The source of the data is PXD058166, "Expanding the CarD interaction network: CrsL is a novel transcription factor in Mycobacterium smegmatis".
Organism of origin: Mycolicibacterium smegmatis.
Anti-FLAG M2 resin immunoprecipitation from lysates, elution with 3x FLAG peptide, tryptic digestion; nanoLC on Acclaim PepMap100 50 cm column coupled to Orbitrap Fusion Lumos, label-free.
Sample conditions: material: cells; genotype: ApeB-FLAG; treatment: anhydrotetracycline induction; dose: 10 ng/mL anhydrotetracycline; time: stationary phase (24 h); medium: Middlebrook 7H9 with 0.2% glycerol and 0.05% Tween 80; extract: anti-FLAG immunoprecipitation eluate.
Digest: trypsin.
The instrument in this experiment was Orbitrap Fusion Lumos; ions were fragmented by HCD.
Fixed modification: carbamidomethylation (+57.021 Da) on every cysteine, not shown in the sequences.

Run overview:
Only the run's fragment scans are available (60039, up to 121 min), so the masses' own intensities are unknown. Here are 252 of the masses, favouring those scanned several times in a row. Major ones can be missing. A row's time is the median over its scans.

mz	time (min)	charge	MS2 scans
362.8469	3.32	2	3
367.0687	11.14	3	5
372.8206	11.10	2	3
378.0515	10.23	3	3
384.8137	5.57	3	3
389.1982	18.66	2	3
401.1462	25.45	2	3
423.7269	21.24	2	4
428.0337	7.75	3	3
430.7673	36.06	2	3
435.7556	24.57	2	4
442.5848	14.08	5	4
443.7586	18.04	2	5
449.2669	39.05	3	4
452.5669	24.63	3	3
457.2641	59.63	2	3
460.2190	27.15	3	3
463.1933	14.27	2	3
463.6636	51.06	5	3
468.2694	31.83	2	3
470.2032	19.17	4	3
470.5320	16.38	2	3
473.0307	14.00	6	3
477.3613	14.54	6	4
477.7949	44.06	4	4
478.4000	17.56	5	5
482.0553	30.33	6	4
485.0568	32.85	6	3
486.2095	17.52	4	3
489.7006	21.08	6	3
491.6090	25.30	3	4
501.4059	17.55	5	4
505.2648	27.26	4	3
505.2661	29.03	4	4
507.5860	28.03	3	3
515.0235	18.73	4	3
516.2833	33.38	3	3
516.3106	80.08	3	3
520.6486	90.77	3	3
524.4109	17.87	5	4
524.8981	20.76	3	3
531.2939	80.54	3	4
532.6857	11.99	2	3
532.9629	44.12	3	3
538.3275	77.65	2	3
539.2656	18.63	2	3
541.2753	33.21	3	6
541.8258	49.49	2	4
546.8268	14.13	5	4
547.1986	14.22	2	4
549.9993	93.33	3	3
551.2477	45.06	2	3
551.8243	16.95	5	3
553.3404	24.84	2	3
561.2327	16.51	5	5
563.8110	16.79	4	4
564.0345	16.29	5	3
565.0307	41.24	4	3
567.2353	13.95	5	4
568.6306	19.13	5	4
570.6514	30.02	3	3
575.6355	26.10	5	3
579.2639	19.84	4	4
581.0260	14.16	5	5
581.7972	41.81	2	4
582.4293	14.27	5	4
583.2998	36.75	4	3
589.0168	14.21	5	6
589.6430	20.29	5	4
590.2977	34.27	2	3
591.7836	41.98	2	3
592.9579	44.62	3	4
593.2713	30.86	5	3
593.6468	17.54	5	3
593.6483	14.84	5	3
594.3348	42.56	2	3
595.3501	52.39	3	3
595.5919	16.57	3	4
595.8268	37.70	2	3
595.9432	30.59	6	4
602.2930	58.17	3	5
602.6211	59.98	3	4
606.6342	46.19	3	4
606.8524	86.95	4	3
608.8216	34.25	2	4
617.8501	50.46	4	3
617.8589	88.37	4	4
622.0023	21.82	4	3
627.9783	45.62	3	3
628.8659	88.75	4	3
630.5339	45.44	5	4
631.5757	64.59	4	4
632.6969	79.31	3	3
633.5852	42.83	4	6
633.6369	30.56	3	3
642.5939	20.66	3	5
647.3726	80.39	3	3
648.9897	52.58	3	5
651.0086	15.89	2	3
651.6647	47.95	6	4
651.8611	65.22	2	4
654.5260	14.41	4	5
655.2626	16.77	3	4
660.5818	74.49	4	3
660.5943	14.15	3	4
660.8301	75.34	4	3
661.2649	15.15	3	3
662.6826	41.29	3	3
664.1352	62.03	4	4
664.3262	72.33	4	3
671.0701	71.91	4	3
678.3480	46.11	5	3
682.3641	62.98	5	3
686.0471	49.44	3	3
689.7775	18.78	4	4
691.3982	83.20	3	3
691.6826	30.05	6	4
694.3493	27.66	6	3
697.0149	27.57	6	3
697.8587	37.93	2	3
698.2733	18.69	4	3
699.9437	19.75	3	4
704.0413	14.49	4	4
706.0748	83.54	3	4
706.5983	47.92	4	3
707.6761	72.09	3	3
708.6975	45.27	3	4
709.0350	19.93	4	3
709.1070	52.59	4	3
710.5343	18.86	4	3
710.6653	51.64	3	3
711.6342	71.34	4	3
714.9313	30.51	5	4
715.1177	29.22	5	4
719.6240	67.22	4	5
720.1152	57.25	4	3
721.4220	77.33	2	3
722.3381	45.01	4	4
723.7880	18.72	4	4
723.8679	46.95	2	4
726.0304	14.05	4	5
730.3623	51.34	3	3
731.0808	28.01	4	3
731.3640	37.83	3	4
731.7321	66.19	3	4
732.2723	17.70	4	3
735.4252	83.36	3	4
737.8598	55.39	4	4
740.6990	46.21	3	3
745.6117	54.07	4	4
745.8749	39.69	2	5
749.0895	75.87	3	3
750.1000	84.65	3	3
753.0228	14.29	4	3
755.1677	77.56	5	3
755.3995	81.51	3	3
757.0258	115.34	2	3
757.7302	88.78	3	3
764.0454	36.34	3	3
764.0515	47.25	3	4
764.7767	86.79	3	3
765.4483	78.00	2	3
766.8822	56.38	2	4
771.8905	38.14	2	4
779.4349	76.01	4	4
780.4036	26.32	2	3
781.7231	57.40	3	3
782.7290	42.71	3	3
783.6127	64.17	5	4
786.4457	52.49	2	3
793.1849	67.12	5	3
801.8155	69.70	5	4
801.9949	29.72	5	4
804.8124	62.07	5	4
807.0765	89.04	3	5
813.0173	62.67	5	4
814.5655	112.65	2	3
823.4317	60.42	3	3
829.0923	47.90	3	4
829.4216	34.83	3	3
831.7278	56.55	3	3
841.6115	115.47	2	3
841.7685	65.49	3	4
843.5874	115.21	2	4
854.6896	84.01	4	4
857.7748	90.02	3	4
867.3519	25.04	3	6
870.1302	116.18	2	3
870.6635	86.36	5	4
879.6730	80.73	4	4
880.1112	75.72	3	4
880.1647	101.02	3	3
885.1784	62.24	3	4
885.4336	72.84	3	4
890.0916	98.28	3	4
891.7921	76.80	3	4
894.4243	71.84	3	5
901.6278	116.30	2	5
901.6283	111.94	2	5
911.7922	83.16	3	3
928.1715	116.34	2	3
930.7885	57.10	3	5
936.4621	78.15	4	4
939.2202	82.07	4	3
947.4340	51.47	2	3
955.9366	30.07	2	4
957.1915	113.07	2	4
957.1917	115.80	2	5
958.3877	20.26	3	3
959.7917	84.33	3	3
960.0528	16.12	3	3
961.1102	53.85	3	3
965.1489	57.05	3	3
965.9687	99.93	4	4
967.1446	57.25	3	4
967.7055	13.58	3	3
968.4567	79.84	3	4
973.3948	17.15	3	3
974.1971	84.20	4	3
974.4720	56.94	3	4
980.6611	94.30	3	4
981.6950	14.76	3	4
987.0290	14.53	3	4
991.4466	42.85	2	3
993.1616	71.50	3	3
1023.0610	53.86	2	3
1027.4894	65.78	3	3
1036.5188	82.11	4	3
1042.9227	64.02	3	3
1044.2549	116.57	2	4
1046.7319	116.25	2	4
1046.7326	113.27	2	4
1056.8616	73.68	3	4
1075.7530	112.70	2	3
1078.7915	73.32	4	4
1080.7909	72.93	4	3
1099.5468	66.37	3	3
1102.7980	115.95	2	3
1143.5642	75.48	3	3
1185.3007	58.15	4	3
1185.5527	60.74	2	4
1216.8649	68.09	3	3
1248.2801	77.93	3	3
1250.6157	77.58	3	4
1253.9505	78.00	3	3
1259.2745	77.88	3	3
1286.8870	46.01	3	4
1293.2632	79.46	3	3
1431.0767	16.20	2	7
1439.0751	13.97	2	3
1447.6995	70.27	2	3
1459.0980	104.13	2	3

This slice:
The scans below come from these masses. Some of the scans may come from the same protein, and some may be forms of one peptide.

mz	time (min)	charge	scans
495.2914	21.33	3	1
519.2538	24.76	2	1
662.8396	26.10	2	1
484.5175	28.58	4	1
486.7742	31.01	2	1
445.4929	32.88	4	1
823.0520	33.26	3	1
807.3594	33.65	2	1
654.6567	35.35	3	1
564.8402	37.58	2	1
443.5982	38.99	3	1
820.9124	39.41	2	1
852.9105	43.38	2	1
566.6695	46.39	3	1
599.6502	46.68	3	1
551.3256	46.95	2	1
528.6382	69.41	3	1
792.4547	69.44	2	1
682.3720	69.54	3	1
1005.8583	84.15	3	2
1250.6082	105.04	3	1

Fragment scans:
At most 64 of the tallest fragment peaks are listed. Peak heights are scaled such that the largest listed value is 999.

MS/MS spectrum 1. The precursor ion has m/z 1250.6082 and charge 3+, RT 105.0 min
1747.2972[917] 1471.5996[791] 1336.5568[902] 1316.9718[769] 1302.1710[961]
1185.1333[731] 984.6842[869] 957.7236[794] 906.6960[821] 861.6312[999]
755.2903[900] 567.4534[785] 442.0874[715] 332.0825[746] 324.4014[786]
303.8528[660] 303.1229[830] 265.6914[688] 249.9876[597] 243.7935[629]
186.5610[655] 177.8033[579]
Assignment: not identified

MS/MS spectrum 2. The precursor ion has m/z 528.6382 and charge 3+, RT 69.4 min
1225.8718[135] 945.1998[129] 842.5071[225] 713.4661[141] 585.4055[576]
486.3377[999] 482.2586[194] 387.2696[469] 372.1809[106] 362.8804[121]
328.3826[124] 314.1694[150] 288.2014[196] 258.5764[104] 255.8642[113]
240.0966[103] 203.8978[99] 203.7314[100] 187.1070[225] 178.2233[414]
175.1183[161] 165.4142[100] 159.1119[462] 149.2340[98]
Assignment: SVLEALEEQVVVLR - 0.99
Explained peaks: 175.1183 = y1, 288.2014 = y2, 387.2696 = y3, 486.3377 = y4, 585.4055 = y5, 713.4661 = y6, 842.5071 = y7, 187.1070 = b2, 482.2586 = b5-H2O, 159.1119 = a2, 314.1694 = internal LEA

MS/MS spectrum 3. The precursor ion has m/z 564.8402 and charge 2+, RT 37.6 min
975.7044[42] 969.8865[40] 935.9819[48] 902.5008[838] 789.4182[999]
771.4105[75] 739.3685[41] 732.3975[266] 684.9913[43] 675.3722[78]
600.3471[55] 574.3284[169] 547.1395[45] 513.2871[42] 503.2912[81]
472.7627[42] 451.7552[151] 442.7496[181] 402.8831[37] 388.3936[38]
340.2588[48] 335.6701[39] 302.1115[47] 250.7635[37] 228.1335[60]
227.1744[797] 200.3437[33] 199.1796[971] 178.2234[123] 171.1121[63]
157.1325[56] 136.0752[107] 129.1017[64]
Assignment: LLLGGTANLTR - 0.99
Explained peaks: 503.2912 = y4, 574.3284 = y5, 675.3722 = y6, 732.3975 = y7, 789.4182 = y8, 902.5008 = y9, 451.7552 = y9++, 227.1744 = b2, 340.2588 = b3, 771.4105 = y8-H2O, 442.7496 = y9-H2O++, 199.1796 = a2, 171.1121 = internal LG, 228.1335 = internal NL

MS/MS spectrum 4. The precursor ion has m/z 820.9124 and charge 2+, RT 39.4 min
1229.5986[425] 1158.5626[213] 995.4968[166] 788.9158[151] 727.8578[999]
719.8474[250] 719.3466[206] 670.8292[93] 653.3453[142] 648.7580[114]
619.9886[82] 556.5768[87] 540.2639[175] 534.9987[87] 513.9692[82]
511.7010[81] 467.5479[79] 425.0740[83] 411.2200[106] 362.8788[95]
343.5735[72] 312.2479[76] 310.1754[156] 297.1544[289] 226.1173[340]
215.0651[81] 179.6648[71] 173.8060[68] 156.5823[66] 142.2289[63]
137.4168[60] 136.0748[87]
Assignment: VSPQAYNEVIETYK - 0.99
Explained peaks: 310.1754 = y2, 411.2200 = y3, 540.2639 = y4, 653.3453 = y5, 995.4968 = y8, 1158.5626 = y9, 1229.5986 = y10, 727.8578 = y12++, 719.3466 = y12-NH3++, 226.1173 = internal PQ, 297.1544 = internal PQA, 136.0748 = Y immonium, 719.8474 = y12-NH3++ M+1

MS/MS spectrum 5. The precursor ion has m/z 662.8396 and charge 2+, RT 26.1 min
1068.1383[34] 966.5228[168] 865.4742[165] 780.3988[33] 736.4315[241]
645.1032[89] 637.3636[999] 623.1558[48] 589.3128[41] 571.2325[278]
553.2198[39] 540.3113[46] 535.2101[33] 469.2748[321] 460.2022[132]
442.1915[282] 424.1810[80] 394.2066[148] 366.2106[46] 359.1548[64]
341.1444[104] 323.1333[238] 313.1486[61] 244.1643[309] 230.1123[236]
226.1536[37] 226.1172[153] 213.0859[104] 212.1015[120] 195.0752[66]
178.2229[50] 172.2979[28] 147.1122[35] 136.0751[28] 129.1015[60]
Assignment: (ac)-STQTEVPAPQPK - 0.99
Explained peaks: 147.1122 = y1, 244.1643 = y2, 469.2748 = y4, 540.3113 = y5, 637.3636 = y6, 736.4315 = y7, 865.4742 = y8, 966.5228 = y9, 359.1548 = b3, 460.2022 = b4, 129.1015 = y1-H2O, 226.1536 = y2-H2O, 589.3128 = y11-H2O++, 213.0859 = b2-H2O, 341.1444 = b3-H2O, 442.1915 = b4-H2O, 571.2325 = b5-H2O, 212.1015 = internal TQ-H2O, 226.1172 = internal PQ, 230.1123 = internal TQ, 394.2066 = internal PAPQ

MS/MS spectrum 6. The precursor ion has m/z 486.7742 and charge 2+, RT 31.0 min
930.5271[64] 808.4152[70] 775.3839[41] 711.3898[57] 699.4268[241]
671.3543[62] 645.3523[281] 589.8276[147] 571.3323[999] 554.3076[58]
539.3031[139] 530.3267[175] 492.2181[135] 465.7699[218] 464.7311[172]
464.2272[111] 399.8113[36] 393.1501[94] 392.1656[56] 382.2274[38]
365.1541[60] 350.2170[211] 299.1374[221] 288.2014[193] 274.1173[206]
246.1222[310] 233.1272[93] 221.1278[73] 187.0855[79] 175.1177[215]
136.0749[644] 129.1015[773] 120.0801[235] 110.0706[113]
Assignment: SWKPWLR - 0.60
Explained peaks: 175.1177 = y1, 288.2014 = y2, 571.3323 = y4, 699.4268 = y5, 350.2170 = y5++, 274.1173 = b2, 554.3076 = y4-NH3, 246.1222 = a2

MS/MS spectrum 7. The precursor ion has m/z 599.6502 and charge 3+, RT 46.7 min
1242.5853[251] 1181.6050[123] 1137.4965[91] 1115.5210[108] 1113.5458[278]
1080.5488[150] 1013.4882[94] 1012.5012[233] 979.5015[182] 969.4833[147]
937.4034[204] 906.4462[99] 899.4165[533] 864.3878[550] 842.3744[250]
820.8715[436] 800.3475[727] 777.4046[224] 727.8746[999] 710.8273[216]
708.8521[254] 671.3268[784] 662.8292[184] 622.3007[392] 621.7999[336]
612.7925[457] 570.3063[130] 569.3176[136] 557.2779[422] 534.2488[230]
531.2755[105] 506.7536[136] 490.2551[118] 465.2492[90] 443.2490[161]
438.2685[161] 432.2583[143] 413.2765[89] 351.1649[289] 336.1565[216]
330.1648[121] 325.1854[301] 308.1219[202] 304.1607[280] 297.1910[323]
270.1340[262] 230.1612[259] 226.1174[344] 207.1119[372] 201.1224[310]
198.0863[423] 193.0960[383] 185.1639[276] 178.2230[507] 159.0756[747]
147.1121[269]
Assignment: AATVLVETLVEHTEER - 0.99
Explained peaks: 304.1607 = y2, 534.2488 = y4, 336.1565 = y5++, 800.3475 = y6, 899.4165 = y7, 1012.5012 = y8, 506.7536 = y8++, 1113.5458 = y9, 557.2779 = y9++, 1242.5853 = y10, 621.7999 = y10++, 671.3268 = y11++, 727.8746 = y12++, 777.4046 = y13++, 612.7925 = y10-H2O++, 226.1174 = b3-H2O, 325.1854 = b4-H2O, 438.2685 = b5-H2O, 201.1224 = internal TV, 330.1648 = internal VET, 413.2765 = internal TVLV, 443.2490 = internal LVET, 622.3007 = y10++ M+1

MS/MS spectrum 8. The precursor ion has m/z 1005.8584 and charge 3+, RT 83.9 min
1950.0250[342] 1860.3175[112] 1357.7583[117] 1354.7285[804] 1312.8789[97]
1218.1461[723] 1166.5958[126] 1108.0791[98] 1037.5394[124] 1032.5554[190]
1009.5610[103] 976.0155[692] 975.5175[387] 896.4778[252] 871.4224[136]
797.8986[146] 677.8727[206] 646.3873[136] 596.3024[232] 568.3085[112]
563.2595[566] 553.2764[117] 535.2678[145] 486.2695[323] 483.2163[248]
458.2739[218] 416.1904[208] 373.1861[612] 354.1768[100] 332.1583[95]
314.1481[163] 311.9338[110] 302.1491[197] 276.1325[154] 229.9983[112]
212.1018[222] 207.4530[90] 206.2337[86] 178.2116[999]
Assignment: GTAFGFPFGALPAGGAELPTFLSYITEKR - 0.60
Explained peaks: 646.3873 = y5, 896.4778 = y7, 1009.5610 = y8, 1354.7285 = y11, 677.8727 = y11++, 1950.0250 = y18, 975.5175 = y18++, 1218.1461 = y23++, 212.1018 = b3-H2O, 416.1904 = b5-H2O, 563.2595 = b6-H2O, 276.1325 = internal AFG, 302.1491 = internal GFP, 354.1768 = internal PAGGA, 373.1861 = internal PFGA, 483.2163 = internal PAGGAE, 486.2695 = internal PFGAL, 976.0155 = y18++ M+1

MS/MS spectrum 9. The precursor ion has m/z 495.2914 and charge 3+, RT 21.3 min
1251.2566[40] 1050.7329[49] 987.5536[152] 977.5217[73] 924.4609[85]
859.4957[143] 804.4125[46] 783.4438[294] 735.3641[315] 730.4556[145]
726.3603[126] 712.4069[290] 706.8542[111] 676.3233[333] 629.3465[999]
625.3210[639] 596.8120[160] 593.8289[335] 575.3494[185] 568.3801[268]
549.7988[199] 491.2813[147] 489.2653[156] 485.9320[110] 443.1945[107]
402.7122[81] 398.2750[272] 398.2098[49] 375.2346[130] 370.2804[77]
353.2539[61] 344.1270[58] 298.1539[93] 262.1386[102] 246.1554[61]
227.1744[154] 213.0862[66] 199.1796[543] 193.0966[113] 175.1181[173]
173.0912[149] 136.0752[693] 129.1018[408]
Assignment: LLAAQQEAGKVTVR - 0.99
Explained peaks: 175.1181 = y1, 375.2346 = y3, 730.4556 = y7, 859.4957 = y8, 987.5536 = y9, 593.8289 = y11++, 629.3465 = y12++, 227.1744 = b2, 549.7988 = y10-NH3++, 199.1796 = a2
Probable second peptide in the scan: KVAVIGYGSQGHAHSLSLR (4+), giving 398.2750 = b4, 568.3801 = b6, 575.3494 = y5, 712.4069 = y6, 783.4438 = y7, 977.5217 = y9

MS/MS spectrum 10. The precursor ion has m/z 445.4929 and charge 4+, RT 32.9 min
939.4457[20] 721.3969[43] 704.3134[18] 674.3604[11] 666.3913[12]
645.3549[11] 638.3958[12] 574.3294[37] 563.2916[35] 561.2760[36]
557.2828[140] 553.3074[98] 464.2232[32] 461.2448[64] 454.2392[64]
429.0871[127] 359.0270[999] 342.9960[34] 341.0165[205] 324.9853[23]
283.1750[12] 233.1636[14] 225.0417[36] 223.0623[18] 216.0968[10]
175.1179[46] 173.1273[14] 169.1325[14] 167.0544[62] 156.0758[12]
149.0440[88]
Assignment: RPAEVIPVGRPWMDR - 0.90
Explained peaks: 175.1179 = y1, 704.3134 = y5, 557.2828 = y9++, 454.2392 = b4, 553.3074 = b5, 666.3913 = b6, 638.3958 = a6

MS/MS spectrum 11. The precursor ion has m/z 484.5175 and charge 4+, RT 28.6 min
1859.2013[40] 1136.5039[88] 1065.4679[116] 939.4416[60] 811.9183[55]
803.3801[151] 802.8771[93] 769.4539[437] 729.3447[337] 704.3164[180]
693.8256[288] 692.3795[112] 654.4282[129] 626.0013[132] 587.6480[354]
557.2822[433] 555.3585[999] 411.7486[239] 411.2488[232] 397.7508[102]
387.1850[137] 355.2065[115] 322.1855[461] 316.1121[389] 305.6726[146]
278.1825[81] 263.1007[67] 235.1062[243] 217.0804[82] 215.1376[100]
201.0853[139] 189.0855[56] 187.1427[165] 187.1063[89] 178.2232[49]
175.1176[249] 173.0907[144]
Relative to scan 10, this peptide measures about 156.10 Da heavier. The peaks in common include that scan's y1, y5 and y9++.
Assignment: RRPAEVIPVGRPWMDR - 0.90
Explained peaks: 175.1176 = y1, 704.3164 = y5, 557.2822 = y9++, 811.9183 = y14++, 305.6726 = b5++, 355.2065 = b6++, 411.7486 = b7++, 411.2488 = b11+++, 587.6480 = b15+++, 692.3795 = b6-NH3

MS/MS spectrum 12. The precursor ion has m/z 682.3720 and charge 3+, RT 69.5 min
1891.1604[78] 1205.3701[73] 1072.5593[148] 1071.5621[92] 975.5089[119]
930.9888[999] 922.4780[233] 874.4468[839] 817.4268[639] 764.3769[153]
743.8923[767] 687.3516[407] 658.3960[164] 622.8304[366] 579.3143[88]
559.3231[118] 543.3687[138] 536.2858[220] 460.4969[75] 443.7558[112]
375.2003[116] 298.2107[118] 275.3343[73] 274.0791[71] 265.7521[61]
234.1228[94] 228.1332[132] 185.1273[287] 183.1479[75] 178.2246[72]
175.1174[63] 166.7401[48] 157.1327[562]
Assignment: AILNFLESGVDLDDVLRR - 0.99
Explained peaks: 175.1174 = y1, 543.3687 = y4, 658.3960 = y5, 443.7558 = y7++, 579.3143 = y10++, 622.8304 = y11++, 687.3516 = y12++, 743.8923 = y13++, 817.4268 = y14++, 874.4468 = y15++, 930.9888 = y16++, 185.1273 = b2, 298.2107 = b3, 559.3231 = b5, 922.4780 = y16-NH3++, 157.1327 = a2, 228.1332 = internal LN, 375.2003 = internal LNF

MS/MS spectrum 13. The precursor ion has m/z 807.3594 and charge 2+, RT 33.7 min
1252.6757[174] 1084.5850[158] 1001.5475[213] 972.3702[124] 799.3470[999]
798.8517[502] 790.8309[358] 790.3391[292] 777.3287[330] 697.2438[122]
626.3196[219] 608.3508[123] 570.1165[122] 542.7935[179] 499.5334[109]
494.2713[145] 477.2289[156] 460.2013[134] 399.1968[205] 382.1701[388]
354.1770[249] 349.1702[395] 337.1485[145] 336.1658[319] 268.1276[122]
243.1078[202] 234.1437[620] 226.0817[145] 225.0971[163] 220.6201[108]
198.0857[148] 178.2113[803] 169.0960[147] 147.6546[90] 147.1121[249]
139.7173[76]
Assignment: unknown

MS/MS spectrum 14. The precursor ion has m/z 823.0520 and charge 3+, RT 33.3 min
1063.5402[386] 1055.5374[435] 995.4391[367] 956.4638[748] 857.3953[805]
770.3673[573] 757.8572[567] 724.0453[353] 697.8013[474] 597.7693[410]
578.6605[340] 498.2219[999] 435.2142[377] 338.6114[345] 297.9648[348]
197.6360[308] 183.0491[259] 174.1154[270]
Assignment: IGHETEAEQMAGASVVSTAYGSSGK - 0.90
Explained peaks: 435.2142 = y5, 770.3673 = y8, 857.3953 = y9, 956.4638 = y10, 1055.5374 = y11, 995.4391 = b9, 498.2219 = b9++, 697.8013 = b14-H2O++

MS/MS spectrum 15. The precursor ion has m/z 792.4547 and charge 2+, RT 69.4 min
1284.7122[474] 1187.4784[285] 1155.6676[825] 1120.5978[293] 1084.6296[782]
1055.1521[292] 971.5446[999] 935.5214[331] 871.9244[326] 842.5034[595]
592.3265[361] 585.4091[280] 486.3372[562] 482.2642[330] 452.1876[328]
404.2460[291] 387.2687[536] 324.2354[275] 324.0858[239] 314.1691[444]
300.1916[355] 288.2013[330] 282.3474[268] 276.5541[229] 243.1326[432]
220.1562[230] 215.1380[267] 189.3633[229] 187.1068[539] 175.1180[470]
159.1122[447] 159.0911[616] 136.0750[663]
The same neutral mass as scan 2, in a different charge state and at about the same time. Recurring here: that scan's b2, y1, y2, y3, y4, y5 and y7.
Assignment: SVLEALEEQVVVLR - 0.99
Explained peaks: 175.1180 = y1, 288.2013 = y2, 387.2687 = y3, 486.3372 = y4, 585.4091 = y5, 842.5034 = y7, 971.5446 = y8, 1084.6296 = y9, 1155.6676 = y10, 1284.7122 = y11, 187.1068 = b2, 300.1916 = b3, 159.1122 = a2, 215.1380 = internal LE-CO, 243.1326 = internal LE, 314.1691 = internal LEA

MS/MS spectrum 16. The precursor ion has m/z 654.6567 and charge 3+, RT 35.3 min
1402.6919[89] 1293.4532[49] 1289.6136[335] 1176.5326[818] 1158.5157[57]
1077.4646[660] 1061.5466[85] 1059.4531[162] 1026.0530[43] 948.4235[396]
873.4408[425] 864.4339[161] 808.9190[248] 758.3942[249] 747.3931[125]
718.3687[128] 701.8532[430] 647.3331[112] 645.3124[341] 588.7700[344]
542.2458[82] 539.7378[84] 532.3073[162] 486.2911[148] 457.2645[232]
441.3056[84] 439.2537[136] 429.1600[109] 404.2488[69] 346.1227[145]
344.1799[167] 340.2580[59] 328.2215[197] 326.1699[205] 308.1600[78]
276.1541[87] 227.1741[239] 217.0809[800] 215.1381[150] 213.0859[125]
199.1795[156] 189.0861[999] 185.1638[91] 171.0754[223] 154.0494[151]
Assignment: SEETLLIVEDDADQKEK - 0.99
Explained peaks: 276.1541 = y2, 404.2488 = y3, 532.3073 = y4, 647.3331 = y5, 718.3687 = y6, 948.4235 = y8, 1077.4646 = y9, 1176.5326 = y10, 588.7700 = y10++, 1289.6136 = y11, 645.3124 = y11++, 1402.6919 = y12, 701.8532 = y12++, 758.3942 = y13++, 808.9190 = y14++, 873.4408 = y15++, 217.0809 = b2, 346.1227 = b3, 1059.4531 = y9-H2O, 1158.5157 = y10-H2O, 864.4339 = y15-H2O++, 429.1600 = b4-H2O, 542.2458 = b5-H2O, 189.0861 = a2, 199.1795 = internal LL-CO, 215.1381 = internal TL, 227.1741 = internal LL, 326.1699 = internal ETL-H2O, 328.2215 = internal TLL, 340.2580 = internal LLI, 344.1799 = internal ETL, 441.3056 = internal TLLI, 457.2645 = internal ETLL

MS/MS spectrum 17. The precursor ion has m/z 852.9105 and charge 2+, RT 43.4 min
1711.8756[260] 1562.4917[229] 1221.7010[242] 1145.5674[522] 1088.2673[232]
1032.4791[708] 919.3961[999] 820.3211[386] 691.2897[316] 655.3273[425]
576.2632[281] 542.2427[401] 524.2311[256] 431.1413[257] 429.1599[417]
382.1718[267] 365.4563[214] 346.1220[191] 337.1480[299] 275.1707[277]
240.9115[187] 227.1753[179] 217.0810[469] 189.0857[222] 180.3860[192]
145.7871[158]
Compared with scan 16, this peptide measures about 257.14 Da lighter. Recurring here: that scan's b2 and b3. Moved by the same mass: scan 16's y4 to 275.1707 (y2 here), y8 to 691.2897 (y6 here), y9 to 820.3211 (y7 here), y10 to 919.3961 (y8 here), y11 to 1032.4791 (y9 here).
Assignment: SEETLLIVEDDADQK - 0.99
Explained peaks: 275.1707 = y2, 576.2632 = y5, 691.2897 = y6, 820.3211 = y7, 919.3961 = y8, 1032.4791 = y9, 1145.5674 = y10, 217.0810 = b2, 346.1220 = b3, 429.1599 = b4-H2O, 542.2427 = b5-H2O, 655.3273 = b6-H2O, 189.0857 = a2, 227.1753 = internal LL, 431.1413 = internal EDDA

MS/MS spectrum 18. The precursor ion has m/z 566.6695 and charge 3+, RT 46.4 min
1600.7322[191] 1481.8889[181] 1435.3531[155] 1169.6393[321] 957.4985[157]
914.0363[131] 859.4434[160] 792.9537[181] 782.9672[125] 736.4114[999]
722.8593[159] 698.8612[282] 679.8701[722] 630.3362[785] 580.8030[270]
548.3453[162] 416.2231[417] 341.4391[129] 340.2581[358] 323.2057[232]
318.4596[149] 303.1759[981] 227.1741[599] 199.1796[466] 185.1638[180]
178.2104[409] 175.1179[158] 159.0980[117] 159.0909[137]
Assignment: LLLVVITDTGRVDQR - 0.99
Explained peaks: 175.1179 = y1, 303.1759 = y2, 416.2231 = y7++, 580.8030 = y10++, 630.3362 = y11++, 679.8701 = y12++, 736.4114 = y13++, 792.9537 = y14++, 227.1741 = b2, 340.2581 = b3, 199.1796 = a2

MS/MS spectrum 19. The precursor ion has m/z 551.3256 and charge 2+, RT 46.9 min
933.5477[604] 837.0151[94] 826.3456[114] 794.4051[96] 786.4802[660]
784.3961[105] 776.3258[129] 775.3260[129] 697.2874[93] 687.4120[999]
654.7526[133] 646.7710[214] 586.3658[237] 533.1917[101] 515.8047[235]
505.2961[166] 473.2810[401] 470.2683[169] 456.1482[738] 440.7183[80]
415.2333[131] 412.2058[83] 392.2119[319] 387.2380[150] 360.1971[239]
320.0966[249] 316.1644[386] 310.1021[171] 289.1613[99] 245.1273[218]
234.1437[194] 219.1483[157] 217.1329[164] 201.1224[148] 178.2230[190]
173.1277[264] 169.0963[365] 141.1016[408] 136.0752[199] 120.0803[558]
Assignment: APFVTLLANR - 0.99
Explained peaks: 289.1613 = y2, 360.1971 = y3, 473.2810 = y4, 586.3658 = y5, 687.4120 = y6, 786.4802 = y7, 933.5477 = y8, 515.8047 = y9++, 169.0963 = b2, 316.1644 = b3, 415.2333 = b4, 141.1016 = a2, 387.2380 = a4, 173.1277 = internal VT-CO, 201.1224 = internal VT, 217.1329 = internal PF-CO, 245.1273 = internal PF, 120.0803 = F immonium

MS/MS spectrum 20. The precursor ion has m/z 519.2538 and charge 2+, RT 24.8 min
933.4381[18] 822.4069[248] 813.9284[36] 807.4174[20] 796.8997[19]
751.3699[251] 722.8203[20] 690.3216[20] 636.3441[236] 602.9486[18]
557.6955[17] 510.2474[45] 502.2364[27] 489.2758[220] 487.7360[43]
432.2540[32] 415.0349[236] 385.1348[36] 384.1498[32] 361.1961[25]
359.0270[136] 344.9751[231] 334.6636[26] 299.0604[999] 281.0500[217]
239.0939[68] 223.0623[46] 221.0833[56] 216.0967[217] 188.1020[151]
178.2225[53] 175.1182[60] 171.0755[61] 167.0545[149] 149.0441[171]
Assignment: NTADFGGSLR - 0.99
Explained peaks: 175.1182 = y1, 432.2540 = y4, 489.2758 = y5, 636.3441 = y6, 751.3699 = y7, 822.4069 = y8, 216.0967 = b2, 384.1498 = b4-H2O, 385.1348 = b4-NH3, 188.1020 = a2, 510.2474 = prec-H2O++

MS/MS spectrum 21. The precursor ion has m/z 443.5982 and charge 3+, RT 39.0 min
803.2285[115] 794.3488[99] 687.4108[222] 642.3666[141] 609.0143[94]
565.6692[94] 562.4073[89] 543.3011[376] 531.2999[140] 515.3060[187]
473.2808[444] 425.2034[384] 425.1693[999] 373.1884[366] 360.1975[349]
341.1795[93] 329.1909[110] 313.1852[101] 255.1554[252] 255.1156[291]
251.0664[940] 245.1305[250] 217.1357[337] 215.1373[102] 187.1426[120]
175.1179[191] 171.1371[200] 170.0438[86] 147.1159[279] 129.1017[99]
Relative to scan 19, this peptide measures about 227.14 Da heavier. Recurring here: that scan's y3, y4 and y6. Moved by the same mass: that scan's b3 to 543.3011 (b5 here), b4 to 642.3666 (b6 here).
Assignment: ARAPFVTLLANR - 0.90
Explained peaks: 175.1179 = y1, 360.1975 = y3, 473.2808 = y4, 687.4108 = y6, 543.3011 = b5, 642.3666 = b6, 515.3060 = a5

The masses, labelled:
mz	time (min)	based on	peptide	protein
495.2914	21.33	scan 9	LLAAQQEAGKVTVR	hrcA
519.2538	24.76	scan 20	NTADFGGSLR	hrcA
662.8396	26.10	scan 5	(ac)-STQTEVPAPQPK	sdhC
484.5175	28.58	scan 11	RRPAEVIPVGRPWMDR	Integral membrane protein (A0QZZ7)
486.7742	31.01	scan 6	SWKPWLR (uncertain)	Integral membrane protein (A0QZZ7), if the peptide is right
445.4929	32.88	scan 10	RPAEVIPVGRPWMDR	Integral membrane protein (A0QZZ7)
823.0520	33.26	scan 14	IGHETEAEQMAGASVVSTAYGSSGK	hrcA
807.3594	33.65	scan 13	unknown	-
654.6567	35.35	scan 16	SEETLLIVEDDADQKEK	Integral membrane protein (A0QZZ7)
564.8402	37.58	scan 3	LLLGGTANLTR	hrcA
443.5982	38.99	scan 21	ARAPFVTLLANR	Lipid droplet-associated protein (A0R2T3)
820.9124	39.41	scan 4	VSPQAYNEVIETYK	sdhC
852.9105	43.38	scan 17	SEETLLIVEDDADQK	Integral membrane protein (A0QZZ7)
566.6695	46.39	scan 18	LLLVVITDTGRVDQR	hrcA
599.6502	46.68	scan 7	AATVLVETLVEHTEER	hrcA
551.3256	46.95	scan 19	APFVTLLANR	Lipid droplet-associated protein (A0R2T3)
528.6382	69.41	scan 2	SVLEALEEQVVVLR	hrcA
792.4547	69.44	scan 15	SVLEALEEQVVVLR	hrcA
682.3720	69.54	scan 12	AILNFLESGVDLDDVLRR	hrcA
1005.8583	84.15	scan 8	GTAFGFPFGALPAGGAELPTFLSYITEKR (uncertain)	Integral membrane protein (A0QZZ7), if the peptide is right
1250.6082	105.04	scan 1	unknown	-

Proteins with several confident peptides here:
- Scans 2, 3, 7, 9, 12, 14, 15, 18 and 20: 8 peptides of Heat-inducible transcription repressor HrcA (hrcA, A0R0T9). These scans cover residues 93-110, 148-162 and 218-307 of its 343 residues.
- Scans 4 and 5: 2 peptides of Succinate dehydrogenase cytochrome B-556 subunit SdhC (sdhC, I7G657). These scans cover residues 8-19 and 62-75 of its 144 residues.
- Scans 10, 11, 16 and 17: 4 peptides of Integral membrane protein (MSMEG_4208, A0QZZ7). These scans cover residues 229-244 and 494-510 of its 514 residues. Scans 6 and 8 may belong here too.
- Scans 19 and 21: 2 peptides of Lipid droplet-associated protein (MSMEG_5225, A0R2T3). These scans cover residues 187-198 of its 205 residues.